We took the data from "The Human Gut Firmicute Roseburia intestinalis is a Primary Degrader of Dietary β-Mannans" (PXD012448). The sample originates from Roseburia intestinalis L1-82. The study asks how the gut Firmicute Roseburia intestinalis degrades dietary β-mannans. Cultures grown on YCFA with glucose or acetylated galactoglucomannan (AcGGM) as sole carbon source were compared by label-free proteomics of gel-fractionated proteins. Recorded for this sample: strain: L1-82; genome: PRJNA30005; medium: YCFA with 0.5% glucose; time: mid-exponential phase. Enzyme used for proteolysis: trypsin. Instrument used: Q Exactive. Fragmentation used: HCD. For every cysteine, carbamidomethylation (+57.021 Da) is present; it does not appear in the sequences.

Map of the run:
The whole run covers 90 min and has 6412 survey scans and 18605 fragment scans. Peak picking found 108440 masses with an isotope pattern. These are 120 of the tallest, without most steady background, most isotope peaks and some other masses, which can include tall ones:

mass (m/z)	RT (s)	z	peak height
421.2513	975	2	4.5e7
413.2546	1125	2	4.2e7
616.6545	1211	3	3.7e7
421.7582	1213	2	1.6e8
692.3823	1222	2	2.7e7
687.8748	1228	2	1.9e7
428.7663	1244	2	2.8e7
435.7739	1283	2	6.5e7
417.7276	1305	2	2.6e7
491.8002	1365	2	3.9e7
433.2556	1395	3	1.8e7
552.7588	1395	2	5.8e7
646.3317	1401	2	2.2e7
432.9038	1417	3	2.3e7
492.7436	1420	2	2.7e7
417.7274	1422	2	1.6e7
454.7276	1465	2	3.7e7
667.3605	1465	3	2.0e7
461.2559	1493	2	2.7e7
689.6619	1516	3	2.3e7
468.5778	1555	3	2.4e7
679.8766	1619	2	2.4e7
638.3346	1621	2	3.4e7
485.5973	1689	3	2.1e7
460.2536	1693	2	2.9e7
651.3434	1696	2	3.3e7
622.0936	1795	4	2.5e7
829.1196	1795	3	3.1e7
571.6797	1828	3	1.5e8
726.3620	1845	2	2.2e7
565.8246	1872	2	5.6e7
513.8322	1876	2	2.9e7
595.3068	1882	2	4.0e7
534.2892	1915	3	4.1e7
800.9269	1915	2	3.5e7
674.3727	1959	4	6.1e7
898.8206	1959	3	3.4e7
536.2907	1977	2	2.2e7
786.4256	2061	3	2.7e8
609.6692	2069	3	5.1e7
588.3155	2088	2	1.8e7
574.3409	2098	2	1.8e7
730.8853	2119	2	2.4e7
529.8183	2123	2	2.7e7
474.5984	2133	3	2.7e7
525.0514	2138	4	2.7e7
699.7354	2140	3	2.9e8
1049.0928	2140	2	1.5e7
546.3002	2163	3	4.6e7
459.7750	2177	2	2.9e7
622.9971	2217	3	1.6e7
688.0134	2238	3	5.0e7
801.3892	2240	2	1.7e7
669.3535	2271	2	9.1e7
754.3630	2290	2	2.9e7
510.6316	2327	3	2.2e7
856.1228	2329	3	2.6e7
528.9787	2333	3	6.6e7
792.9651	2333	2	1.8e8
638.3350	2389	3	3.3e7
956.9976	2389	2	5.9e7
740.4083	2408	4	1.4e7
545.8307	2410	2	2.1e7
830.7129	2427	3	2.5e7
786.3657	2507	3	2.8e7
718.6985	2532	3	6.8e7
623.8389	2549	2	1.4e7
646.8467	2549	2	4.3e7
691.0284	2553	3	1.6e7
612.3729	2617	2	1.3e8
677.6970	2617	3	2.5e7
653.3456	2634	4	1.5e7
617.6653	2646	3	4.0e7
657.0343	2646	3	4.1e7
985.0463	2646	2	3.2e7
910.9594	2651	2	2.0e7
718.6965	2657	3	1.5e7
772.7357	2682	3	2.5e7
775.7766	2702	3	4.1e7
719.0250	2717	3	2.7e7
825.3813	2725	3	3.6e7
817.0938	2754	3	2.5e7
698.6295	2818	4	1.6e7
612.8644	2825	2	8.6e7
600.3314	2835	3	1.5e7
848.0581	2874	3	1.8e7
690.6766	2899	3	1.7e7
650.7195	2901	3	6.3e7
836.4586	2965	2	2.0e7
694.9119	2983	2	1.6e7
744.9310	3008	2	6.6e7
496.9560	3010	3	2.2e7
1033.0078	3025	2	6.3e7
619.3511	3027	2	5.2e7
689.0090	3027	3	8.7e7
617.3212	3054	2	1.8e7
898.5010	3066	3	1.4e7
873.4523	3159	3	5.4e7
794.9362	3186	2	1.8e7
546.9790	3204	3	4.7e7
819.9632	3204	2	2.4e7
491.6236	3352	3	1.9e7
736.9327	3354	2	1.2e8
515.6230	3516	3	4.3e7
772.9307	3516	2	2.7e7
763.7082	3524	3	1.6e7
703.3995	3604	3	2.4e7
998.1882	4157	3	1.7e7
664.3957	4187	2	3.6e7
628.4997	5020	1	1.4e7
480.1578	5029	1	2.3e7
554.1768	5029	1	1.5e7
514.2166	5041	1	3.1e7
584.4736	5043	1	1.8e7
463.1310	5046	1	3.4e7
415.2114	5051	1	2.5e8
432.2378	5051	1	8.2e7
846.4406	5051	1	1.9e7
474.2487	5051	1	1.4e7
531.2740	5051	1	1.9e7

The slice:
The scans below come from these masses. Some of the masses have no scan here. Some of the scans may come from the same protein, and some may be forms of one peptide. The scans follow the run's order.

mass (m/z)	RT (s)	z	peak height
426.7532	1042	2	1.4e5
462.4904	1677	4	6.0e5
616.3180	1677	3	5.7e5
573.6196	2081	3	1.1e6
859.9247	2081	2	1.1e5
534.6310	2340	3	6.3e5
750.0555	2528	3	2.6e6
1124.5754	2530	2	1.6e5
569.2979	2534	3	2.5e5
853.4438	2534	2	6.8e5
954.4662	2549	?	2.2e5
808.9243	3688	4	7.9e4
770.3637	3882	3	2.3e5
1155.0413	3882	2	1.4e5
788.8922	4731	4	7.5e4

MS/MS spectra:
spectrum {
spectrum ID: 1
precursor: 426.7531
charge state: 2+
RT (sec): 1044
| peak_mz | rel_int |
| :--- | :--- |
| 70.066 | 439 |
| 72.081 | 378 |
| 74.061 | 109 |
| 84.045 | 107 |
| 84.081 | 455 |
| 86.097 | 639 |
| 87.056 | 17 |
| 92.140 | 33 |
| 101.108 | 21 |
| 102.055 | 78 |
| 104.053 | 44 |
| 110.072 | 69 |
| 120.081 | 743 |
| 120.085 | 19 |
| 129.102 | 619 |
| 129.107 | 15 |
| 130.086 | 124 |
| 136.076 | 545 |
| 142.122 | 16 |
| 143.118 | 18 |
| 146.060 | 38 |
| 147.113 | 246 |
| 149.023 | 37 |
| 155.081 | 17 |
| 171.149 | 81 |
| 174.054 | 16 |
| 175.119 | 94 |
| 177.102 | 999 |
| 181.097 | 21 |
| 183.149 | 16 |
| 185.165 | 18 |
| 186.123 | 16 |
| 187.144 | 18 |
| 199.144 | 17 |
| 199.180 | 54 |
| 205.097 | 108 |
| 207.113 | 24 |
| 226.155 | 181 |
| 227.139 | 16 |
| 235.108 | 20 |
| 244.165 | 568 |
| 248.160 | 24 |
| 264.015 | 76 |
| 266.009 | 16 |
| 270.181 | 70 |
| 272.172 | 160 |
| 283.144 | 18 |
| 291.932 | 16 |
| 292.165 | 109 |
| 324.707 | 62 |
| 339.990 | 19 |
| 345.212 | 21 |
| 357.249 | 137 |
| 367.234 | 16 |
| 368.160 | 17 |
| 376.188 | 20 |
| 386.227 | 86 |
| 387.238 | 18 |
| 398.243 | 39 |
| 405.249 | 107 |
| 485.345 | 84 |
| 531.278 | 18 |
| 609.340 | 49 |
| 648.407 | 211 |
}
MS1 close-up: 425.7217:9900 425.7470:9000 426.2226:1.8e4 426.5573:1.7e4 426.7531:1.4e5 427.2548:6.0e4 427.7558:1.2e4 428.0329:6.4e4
Peptide: GFYKLPK
Reliability: 99%
From: Enolase (eno, C7G8A2)
Ions assigned:
  70.066 imm. P
  84.081 imm. K-17
  86.097 imm. L/I
  101.108 imm. K
  120.081 imm. F
  129.102 y1-18
  130.086 y1-17
  136.076 imm. Y
  147.113 y1
  177.102 a2
  205.097 b2
  226.155 y2-18
  227.139 y2-17
  244.165 y2
  292.165 internal YK
  324.707 y5^2+
  357.249 y3
  368.160 b3
  398.243 y6^2+
  405.249 internal YKL
  485.345 y4
  609.340 b5
  648.407 y5

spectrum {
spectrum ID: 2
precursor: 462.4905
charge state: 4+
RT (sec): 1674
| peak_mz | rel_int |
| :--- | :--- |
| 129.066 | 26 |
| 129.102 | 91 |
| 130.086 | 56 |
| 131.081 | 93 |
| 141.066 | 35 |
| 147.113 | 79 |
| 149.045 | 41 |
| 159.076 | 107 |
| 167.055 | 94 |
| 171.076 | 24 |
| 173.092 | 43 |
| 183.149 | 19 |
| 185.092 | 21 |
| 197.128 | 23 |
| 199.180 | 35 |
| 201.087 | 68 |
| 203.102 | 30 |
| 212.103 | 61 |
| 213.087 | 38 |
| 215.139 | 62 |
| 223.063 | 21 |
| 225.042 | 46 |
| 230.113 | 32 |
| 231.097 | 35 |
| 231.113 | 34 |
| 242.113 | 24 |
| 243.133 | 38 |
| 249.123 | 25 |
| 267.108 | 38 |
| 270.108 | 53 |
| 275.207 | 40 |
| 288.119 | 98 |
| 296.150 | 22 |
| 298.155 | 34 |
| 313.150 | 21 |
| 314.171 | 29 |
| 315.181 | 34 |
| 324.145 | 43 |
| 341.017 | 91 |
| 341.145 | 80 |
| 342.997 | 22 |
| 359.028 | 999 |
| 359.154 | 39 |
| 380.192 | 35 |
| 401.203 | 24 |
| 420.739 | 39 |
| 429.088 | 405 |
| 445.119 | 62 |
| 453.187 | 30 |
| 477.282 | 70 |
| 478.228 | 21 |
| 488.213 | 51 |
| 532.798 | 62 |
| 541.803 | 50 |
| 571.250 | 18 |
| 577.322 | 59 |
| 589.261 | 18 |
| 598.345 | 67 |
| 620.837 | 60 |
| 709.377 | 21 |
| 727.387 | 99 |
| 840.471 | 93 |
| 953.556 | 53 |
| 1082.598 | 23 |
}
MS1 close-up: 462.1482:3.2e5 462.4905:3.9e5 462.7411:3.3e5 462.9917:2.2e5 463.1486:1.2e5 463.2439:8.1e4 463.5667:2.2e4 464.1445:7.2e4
Peptide: AGTEFTSAELIEHWKK
Reliability: 99%
From: Enolase (eno, C7G8A2)
Ions assigned:
  129.066 b2
  129.102 y1-18
  130.086 y1-17
  147.113 y1
  212.103 b3-18
  230.113 b3
  243.133 y5^3+
  270.108 internal GTE-18
  275.207 y2
  288.119 internal GTE
  314.171 internal AEL
  341.145 b4-18
  359.154 b4
  380.192 internal IEH
  401.203 internal SAEL
  420.739 y6^2+
  453.187 internal EHW
  477.282 y7^2+
  488.213 b5-18
  532.798 y8-18^2+
  541.803 y8^2+
  577.322 y9^2+
  589.261 b6-18
  598.345 y4
  620.837 y10^2+
  709.377 y5-18
  727.387 y5
  840.471 y6
  953.556 y7
  1082.598 y8

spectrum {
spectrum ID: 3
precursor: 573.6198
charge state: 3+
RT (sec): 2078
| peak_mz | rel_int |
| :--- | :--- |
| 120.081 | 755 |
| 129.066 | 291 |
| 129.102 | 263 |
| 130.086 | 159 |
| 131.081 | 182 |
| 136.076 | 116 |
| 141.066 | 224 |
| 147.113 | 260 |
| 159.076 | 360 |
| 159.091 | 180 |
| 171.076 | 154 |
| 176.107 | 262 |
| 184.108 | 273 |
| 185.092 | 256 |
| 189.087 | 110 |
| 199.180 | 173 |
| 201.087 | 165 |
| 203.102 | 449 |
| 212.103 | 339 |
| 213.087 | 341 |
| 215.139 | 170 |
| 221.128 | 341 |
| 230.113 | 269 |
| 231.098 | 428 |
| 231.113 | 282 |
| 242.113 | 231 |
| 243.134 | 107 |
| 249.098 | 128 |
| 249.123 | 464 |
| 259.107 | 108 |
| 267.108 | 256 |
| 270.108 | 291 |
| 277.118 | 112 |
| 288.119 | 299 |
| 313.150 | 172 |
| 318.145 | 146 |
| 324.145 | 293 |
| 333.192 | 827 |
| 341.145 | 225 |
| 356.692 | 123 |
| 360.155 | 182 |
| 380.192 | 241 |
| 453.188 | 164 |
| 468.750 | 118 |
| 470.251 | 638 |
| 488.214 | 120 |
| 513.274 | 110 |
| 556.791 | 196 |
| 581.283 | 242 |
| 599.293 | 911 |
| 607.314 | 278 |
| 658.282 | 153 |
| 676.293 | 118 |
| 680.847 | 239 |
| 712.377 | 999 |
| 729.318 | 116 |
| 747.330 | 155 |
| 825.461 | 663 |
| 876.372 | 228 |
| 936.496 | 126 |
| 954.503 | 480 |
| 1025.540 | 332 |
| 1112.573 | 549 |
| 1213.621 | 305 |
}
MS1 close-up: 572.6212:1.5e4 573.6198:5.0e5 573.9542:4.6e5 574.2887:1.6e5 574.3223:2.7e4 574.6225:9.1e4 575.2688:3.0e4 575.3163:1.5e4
Compared with scan 2, the neutral mass is about 128.10 Da lighter. Recurring here: scan 2's b2, b3 and y1. Shifted by that mass, divided by the ion's charge: scan 2's y4 to 470.251 (y3 here), y5 to 599.293 (y4 here), y6 to 712.377 (y5 here), y6^2+ to 356.692 (y5^2+ here), y7 to 825.461 (y6 here).
Peptide: AGTEFTSAELIEHWK
Reliability: 99%
From: Enolase (eno, C7G8A2)
Ions assigned:
  120.081 imm. F
  129.066 b2
  129.102 y1-18
  130.086 y1-17
  131.081 internal GT-28
  141.066 internal GT-18
  147.113 y1
  159.076 internal GT
  159.091 imm. W
  171.076 internal TS-18
  189.087 internal TS
  201.087 internal AE
  203.102 internal TE-28
  212.103 b3-18
  213.087 internal TE-18
  215.139 internal EL-28
  221.128 internal FT-28
  230.113 b3
  231.098 internal TE
  231.113 internal FT-18
  243.134 internal EL
  249.098 internal EH-18
  249.123 internal FT
  259.107 internal EF-18
  267.108 internal EH
  270.108 internal GTE-18
  277.118 internal EF
  288.119 internal GTE
  324.145 internal HW
  333.192 y2
  341.145 b4-18
  356.692 y5^2+
  380.192 internal IEH
  453.188 internal EHW
  468.750 y7-18^2+
  470.251 y3
  488.214 b5-18
  513.274 y8^2+
  556.791 y9^2+
  581.283 y4-18
  599.293 y4
  607.314 y10^2+
  676.293 b7-18
  680.847 y11^2+
  712.377 y5
  747.330 b8-18
  825.461 y6
  876.372 b9-18
  936.496 y7-18
  954.503 y7
  1025.540 y8
  1112.573 y9
  1213.621 y10

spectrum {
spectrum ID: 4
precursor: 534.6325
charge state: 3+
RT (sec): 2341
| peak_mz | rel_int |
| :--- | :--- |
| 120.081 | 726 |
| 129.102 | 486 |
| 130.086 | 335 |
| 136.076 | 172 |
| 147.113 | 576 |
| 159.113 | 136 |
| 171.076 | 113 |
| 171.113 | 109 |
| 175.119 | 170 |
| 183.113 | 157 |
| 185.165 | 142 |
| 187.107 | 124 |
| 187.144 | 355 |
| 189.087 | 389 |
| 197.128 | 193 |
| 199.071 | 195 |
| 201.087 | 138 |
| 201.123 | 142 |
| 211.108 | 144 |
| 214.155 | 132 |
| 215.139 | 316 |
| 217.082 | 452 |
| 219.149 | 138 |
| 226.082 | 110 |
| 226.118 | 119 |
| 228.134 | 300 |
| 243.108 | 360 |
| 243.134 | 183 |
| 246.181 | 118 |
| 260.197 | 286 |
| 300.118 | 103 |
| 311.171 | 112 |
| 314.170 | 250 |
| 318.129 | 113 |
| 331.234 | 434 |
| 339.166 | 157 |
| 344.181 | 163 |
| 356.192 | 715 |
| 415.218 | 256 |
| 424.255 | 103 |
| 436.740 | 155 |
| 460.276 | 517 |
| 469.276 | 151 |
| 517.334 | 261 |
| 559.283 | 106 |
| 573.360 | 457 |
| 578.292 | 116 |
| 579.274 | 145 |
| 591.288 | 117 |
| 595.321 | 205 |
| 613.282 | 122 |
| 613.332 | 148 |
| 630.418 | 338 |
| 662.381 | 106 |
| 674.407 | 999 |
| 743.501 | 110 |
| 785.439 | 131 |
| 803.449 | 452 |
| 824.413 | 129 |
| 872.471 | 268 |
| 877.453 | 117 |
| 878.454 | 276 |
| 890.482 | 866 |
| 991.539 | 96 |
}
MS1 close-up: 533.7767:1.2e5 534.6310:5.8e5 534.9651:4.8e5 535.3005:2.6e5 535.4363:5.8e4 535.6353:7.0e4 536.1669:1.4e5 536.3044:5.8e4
Peptide: LNQIGSVSETLEAIK
Reliability: 99%
From: Enolase (eno, C7G8A2)
Ions assigned:
  129.102 y1-18
  130.086 y1-17
  147.113 y1
  159.113 internal SV-28
  171.113 internal IG
  187.107 internal SV
  187.144 internal TL-28
  189.087 internal SE-28
  197.128 internal TL-18
  199.071 internal SE-18
  201.087 internal EA
  211.108 b2-17
  215.139 internal TL
  217.082 internal SE
  228.134 b2
  243.108 internal NQ
  243.134 internal LE
  260.197 y2
  300.118 internal SET-18
  314.170 internal LEA
  318.129 internal SET
  331.234 y3
  339.166 b3-17
  344.181 internal ETL
  356.192 b3
  415.218 internal TLEA
  436.740 y8-18^2+
  460.276 y4
  469.276 b4
  573.360 y5
  595.321 b6-18
  613.332 b6
  674.407 y6
  785.439 y7-18
  803.449 y7
  872.471 y8-18
  890.482 y8

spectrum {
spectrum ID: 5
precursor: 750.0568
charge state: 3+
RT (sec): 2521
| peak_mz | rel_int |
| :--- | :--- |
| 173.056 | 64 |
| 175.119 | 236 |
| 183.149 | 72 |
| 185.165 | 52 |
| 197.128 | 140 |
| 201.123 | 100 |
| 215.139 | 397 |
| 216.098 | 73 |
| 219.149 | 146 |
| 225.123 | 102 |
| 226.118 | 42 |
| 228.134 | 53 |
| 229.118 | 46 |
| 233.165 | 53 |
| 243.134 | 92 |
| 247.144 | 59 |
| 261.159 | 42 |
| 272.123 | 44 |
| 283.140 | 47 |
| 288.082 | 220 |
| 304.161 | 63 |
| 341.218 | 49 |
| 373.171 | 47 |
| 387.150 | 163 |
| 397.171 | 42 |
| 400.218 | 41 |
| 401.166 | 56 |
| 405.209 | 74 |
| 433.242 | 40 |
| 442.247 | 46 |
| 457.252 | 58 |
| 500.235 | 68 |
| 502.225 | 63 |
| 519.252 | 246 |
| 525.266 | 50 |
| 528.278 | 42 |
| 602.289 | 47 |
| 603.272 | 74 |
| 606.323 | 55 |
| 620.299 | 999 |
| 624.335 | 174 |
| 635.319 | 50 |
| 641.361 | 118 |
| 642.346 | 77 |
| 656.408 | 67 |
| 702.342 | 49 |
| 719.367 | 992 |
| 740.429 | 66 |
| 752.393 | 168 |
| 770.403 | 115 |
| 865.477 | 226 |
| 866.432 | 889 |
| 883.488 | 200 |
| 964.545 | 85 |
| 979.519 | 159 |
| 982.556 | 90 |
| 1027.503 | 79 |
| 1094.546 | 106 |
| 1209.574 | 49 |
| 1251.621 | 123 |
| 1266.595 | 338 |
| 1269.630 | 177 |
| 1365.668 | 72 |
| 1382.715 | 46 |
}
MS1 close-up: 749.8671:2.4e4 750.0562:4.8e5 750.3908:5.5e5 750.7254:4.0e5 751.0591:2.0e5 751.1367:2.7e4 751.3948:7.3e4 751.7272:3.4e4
Peptide: ELGDKVQLVGDDLFVTNTER
Reliability: 99%
From: Enolase (eno, C7G8A2)
Ions assigned:
  173.056 internal GD
  175.119 y1
  201.123 internal VT
  215.139 a2
  216.098 internal TN
  219.149 internal FV-28
  225.123 b2-18
  228.134 internal VQ
  229.118 internal DL
  233.165 internal LF-28
  243.134 b2
  247.144 internal FV
  261.159 internal LF
  272.123 internal VGD
  288.082 internal GDD
  304.161 y2
  341.218 internal VQL
  387.150 internal VGDD
  397.171 b4-18
  400.218 internal GDKV
  401.166 internal GDDL
  405.209 y3
  433.242 b8-18^2+
  442.247 b8^2+
  502.225 y4-17
  519.252 y4
  525.266 b5-18
  602.289 y5-18
  603.272 y5-17
  620.299 y5
  624.335 b6-18
  635.319 b12^2+
  642.346 b6
  702.342 y6-17
  719.367 y6
  752.393 b7-18
  770.403 b7
  865.477 b8-18
  866.432 y7
  883.488 b8
  964.545 b9-18
  979.519 y8
  982.556 b9
  1094.546 y9
  1209.574 y10
  1251.621 b12-18
  1266.595 y11
  1269.630 b12
  1365.668 y12
  1382.715 b13

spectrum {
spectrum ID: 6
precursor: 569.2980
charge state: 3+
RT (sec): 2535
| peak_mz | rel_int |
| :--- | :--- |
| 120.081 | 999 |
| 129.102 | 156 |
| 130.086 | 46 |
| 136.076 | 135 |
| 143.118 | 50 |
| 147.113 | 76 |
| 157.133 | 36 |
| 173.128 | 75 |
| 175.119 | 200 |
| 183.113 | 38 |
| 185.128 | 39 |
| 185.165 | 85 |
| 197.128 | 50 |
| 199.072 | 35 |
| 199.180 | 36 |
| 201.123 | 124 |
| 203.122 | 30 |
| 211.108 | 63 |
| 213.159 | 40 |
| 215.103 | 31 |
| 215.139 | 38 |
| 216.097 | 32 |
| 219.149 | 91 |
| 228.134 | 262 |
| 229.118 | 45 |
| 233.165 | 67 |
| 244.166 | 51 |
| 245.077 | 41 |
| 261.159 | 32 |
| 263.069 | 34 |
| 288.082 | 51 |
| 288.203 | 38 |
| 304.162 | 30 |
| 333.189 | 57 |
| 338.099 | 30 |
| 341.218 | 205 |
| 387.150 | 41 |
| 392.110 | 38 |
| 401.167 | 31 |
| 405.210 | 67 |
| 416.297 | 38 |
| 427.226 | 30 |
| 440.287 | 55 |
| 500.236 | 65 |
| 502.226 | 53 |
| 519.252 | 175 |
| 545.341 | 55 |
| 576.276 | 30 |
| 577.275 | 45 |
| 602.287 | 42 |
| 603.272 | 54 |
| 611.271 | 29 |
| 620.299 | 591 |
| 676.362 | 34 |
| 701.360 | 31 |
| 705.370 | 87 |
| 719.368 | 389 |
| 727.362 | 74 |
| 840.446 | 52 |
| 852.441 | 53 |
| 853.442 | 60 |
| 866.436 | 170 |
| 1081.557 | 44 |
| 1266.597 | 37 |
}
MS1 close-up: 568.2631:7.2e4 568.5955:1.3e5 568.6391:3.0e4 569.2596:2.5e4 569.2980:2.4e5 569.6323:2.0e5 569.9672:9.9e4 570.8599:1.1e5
Compared with scan 5, this peptide measures about 542.28 Da lighter. Shared peaks include that scan's y1, y2, y3, y4, y5, y6, y7 and y11. Moved by the same mass: that scan's b8 to 341.218 (b3 here), b9 to 440.287 (b4 here), b12 to 727.362 (b7 here), b13 to 840.446 (b8 here).
Peptide: VQLVGDDLFVTNTER
Reliability: 99%
From: Enolase (eno, C7G8A2)
Ions assigned:
  120.081 imm. F
  173.128 internal VT-28
  175.119 y1
  183.113 internal VT-18
  185.165 internal LV-28
  201.123 internal VT
  211.108 b2-17
  213.159 internal LV
  216.097 internal TN
  228.134 b2
  229.118 internal DL
  233.165 internal LF-28
  261.159 internal LF
  288.082 internal GDD
  304.162 y2
  341.218 b3
  387.150 internal VGDD
  401.167 internal GDDL
  405.210 y3
  440.287 b4
  502.226 y4-17
  519.252 y4
  602.287 y5-18
  603.272 y5-17
  620.299 y5
  701.360 y6-18
  719.368 y6
  727.362 b7
  840.446 b8
  853.442 prec^2+
  866.436 y7
  1266.597 y11
Likely interfering peptide: M(ox)DEMVDLFCELRK (3+, m/z 567.93): y1 147.113, b2 263.069, b3 392.110, y3 416.297, y4 545.341, y5 705.370, y6 852.441

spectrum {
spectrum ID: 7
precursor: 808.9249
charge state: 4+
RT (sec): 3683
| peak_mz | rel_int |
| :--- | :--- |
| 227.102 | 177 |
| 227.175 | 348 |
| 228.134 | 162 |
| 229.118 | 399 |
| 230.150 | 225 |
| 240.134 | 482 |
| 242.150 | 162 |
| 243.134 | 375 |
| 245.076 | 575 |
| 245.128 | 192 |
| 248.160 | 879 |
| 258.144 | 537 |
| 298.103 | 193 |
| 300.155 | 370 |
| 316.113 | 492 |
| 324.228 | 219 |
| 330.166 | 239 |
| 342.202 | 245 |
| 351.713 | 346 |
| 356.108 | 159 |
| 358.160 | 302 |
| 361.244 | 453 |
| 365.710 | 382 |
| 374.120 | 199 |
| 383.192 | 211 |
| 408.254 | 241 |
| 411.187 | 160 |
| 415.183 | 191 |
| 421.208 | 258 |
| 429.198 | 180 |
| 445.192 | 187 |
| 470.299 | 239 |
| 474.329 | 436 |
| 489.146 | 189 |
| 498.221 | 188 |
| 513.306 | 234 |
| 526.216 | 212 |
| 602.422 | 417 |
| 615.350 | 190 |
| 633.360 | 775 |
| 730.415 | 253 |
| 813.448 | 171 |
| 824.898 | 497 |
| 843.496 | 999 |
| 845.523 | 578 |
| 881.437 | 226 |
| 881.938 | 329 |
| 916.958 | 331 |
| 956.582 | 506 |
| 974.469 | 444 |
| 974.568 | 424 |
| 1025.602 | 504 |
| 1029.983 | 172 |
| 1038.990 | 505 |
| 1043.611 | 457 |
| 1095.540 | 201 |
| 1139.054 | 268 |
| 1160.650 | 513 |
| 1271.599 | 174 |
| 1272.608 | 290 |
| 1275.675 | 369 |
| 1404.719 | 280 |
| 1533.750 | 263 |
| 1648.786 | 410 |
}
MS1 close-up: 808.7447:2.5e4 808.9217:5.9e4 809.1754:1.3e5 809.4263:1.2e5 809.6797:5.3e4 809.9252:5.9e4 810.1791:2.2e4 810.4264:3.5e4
Peptide: LVEKYPIISIEDALDEEDWEGWKLLTK
Reliability: 99%
From: Enolase (eno, C7G8A2)
Ions assigned:
  227.175 internal II
  229.118 internal VE
  230.150 y2-18
  240.134 internal EK-18
  243.134 internal IE
  245.076 internal ED
  248.160 y2
  258.144 internal EK
  298.103 internal EDA-18
  300.155 internal DAL
  316.113 internal EDA
  324.228 internal PII
  330.166 internal SIE
  342.202 b3
  356.108 internal DEE-18
  358.160 internal IED
  361.244 y3
  365.710 b6^2+
  374.120 internal DEE
  415.183 internal DALD
  421.208 internal EKY
  429.198 internal IEDA
  445.192 internal SIED
  470.299 b4
  474.329 y4
  489.146 internal DEED
  513.306 b9-18^2+
  602.422 y5
  615.350 b5-18
  633.360 b5
  730.415 b6
  824.898 y13^2+
  843.496 b7
  845.523 y7
  881.437 y14^2+
  881.938 y14^2+ iso1
  916.958 y15^2+
  956.582 b8
  974.469 y16^2+
  974.568 y8
  1025.602 b9-18
  1029.983 y17-18^2+
  1038.990 y17^2+
  1043.611 b9
  1095.540 y18^2+
  1139.054 y19^2+
  1160.650 y9
  1275.675 y10
  1404.719 y11
  1533.750 y12
  1648.786 y13

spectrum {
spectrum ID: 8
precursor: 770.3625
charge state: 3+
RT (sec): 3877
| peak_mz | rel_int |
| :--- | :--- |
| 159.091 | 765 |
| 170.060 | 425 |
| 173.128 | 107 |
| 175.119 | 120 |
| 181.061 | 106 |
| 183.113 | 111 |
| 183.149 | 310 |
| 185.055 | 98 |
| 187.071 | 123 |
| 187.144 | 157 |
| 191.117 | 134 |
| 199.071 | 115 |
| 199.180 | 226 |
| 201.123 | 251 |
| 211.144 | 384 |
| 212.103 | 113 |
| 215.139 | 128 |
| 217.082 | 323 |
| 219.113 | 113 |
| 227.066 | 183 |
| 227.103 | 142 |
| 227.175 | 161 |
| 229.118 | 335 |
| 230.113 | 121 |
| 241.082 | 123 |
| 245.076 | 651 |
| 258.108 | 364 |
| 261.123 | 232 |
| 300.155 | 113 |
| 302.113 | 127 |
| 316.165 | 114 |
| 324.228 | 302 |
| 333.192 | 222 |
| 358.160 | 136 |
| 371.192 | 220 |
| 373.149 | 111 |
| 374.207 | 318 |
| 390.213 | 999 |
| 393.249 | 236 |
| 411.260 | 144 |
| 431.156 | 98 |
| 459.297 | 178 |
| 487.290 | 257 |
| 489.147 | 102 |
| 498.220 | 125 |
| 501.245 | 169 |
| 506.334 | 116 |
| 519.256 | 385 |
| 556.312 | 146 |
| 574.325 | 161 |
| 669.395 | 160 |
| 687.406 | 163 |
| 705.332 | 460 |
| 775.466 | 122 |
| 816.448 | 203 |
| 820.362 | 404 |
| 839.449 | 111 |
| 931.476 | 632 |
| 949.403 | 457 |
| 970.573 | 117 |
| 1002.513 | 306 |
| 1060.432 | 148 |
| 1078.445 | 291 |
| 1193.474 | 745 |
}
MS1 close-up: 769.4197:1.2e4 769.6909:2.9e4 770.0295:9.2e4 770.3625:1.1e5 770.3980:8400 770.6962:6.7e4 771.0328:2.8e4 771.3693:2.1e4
Peptide: YPIISIEDALDEEDWEGWK at M+1
Reliability: 99%
From: Enolase (eno, C7G8A2)
Ions assigned:
  159.091 imm. W
  173.128 internal IS-28
  183.113 internal IS-18
  183.149 internal PI-28
  187.071 internal DA
  199.180 internal II-28
  201.123 internal IS
  211.144 internal PI
  217.082 internal ED-28
  227.066 internal ED-18
  227.175 internal II
  229.118 internal LD
  245.076 internal ED
  261.123 b2
  300.155 internal DAL
  302.113 internal DW
  316.165 y2-17
  324.228 internal PII
  333.192 y2
  358.160 internal IED
  373.149 internal WEG
  374.207 b3
  390.213 y3
  411.260 internal PIIS
  431.156 internal EDW
  459.297 a4
  487.290 b4
  489.147 internal DEED
  501.245 y4-18
  519.256 y4
  556.312 b5-18
  574.325 b5
  669.395 b6-18
  687.406 b6
  705.332 y5
  816.448 b7
  820.362 y6
  931.476 b8
  949.403 y7
  1002.513 b9
  1060.432 y8-18
  1078.445 y8
  1193.474 y9

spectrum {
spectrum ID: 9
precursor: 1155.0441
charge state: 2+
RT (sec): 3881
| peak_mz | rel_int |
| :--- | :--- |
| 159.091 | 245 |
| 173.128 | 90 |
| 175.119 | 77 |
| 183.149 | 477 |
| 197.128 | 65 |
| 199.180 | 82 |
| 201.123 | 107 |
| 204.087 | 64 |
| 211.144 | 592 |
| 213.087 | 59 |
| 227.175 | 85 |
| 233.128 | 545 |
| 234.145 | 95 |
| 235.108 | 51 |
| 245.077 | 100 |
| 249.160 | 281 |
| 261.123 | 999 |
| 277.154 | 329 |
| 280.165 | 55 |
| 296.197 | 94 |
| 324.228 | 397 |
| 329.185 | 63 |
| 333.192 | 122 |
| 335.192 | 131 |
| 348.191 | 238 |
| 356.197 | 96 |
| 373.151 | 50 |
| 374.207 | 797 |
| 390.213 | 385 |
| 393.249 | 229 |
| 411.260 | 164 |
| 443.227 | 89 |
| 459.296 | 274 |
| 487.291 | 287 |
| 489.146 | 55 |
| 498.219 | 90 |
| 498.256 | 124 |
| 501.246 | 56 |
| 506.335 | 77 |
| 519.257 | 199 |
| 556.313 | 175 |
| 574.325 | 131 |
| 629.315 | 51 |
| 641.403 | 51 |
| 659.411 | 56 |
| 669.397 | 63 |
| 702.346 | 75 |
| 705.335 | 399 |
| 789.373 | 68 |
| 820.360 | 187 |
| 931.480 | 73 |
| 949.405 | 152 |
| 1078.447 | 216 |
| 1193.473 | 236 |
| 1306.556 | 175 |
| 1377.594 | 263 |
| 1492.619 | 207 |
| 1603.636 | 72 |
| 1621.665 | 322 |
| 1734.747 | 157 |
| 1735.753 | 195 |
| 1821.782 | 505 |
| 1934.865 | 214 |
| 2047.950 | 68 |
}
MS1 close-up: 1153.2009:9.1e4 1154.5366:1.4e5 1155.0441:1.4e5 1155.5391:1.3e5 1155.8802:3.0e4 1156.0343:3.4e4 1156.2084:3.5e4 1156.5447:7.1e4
Peptide: YPIISIEDALDEEDWEGWK at M+1
Reliability: 99%
From: Enolase (eno, C7G8A2)
Ions assigned:
  159.091 imm. W
  173.128 internal IS-28
  183.149 internal PI-28
  199.180 internal II-28
  201.123 internal IS
  211.144 internal PI
  227.175 internal II
  233.128 a2
  245.077 internal ED
  261.123 b2
  324.228 internal PII
  333.192 y2
  356.197 b3-18
  373.151 internal WEG
  374.207 b3
  390.213 y3
  411.260 internal PIIS
  459.296 a4
  487.291 b4
  489.146 internal DEED
  501.246 y4-18
  519.257 y4
  556.313 b5-18
  574.325 b5
  669.397 b6-18
  705.335 y5
  820.360 y6
  931.480 b8
  949.405 y7
  1078.447 y8
  1193.473 y9
  1306.556 y10
  1377.594 y11
  1492.619 y12
  1621.665 y13
  1734.747 y14
  1735.753 y14 iso1
  1821.782 y15
  1934.865 y16
  2047.950 y17

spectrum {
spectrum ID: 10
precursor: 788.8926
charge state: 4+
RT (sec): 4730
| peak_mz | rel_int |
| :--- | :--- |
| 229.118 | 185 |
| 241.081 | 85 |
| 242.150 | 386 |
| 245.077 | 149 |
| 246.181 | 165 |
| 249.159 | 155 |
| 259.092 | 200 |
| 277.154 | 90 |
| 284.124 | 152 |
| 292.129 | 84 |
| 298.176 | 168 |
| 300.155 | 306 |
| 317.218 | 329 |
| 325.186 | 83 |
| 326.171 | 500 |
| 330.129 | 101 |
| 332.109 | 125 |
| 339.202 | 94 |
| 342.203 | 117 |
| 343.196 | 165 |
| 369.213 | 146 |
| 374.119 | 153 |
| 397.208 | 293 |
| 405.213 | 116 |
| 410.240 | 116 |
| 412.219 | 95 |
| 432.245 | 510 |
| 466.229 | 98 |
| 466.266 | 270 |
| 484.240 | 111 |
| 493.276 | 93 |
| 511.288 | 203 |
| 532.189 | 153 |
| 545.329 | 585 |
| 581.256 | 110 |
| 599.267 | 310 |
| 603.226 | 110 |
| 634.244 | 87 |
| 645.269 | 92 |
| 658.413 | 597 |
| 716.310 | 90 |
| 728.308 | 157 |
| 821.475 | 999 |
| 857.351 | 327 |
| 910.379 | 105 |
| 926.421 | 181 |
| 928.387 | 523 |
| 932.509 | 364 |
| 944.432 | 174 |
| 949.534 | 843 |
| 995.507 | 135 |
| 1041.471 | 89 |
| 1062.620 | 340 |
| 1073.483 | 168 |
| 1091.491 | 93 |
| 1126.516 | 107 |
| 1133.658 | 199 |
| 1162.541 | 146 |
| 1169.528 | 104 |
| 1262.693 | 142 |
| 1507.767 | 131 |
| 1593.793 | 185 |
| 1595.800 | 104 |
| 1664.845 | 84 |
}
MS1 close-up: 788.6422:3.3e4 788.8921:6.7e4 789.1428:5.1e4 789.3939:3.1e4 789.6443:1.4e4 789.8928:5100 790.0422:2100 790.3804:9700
Peptide: GLATSVGDEGGFAPDLASDEEAIQYILDAVK at M+1
Reliability: 99%
From: Enolase (eno, C7G8A2)
Ions assigned:
  229.118 internal DL
  241.081 internal EE-18
  242.150 b3
  245.077 internal DE
  246.181 y2
  249.159 internal YI-28
  259.092 internal EE
  277.154 internal YI
  284.124 internal APD
  292.129 internal QY
  300.155 internal DLA
  317.218 y3
  325.186 b4-18
  326.171 internal PDL
  330.129 internal EEA
  332.109 internal SDE
  342.203 internal ILD
  343.196 b4
  374.119 internal DEE
  397.208 internal APDL
  405.213 internal IQY
  412.219 b5-18
  432.245 y4
  466.266 y8-18^2+
  484.240 internal PDLAS
  511.288 b6-18
  545.329 y5
  599.267 internal PDLASD
  658.413 y6
  821.475 y7
  926.421 b11-18
  932.509 y8-17
  944.432 b11
  949.534 y8
  995.507 y18^2+
  1062.620 y9
  1073.483 b12-18
  1091.491 b12
  1133.658 y10
  1162.541 b13
  1262.693 y11
  1593.793 y14
  1664.845 y15

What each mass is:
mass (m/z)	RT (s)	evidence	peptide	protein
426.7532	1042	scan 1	GFYKLPK	eno
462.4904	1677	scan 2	AGTEFTSAELIEHWKK	eno
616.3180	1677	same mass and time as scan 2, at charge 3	AGTEFTSAELIEHWKK	eno
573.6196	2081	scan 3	AGTEFTSAELIEHWK	eno
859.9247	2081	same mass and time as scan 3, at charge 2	AGTEFTSAELIEHWK	eno
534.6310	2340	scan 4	LNQIGSVSETLEAIK	eno
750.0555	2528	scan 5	ELGDKVQLVGDDLFVTNTER	eno
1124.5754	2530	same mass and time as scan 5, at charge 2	ELGDKVQLVGDDLFVTNTER	eno
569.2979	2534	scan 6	VQLVGDDLFVTNTER	eno
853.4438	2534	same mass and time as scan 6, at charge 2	VQLVGDDLFVTNTER	eno
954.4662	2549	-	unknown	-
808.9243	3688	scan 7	LVEKYPIISIEDALDEEDWEGWKLLTK	eno
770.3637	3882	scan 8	YPIISIEDALDEEDWEGWK at M+1	eno
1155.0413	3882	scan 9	YPIISIEDALDEEDWEGWK at M+1	eno
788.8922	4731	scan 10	GLATSVGDEGGFAPDLASDEEAIQYILDAVK at M+1	eno

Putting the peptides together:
- Scans 1, 2, 3, 4, 5, 6, 7, 8, 9 and 10: 9 peptides of Enolase (eno, C7G8A2). These scans cover residues 219-249, 277-346 and 363-377 of its 451 residues.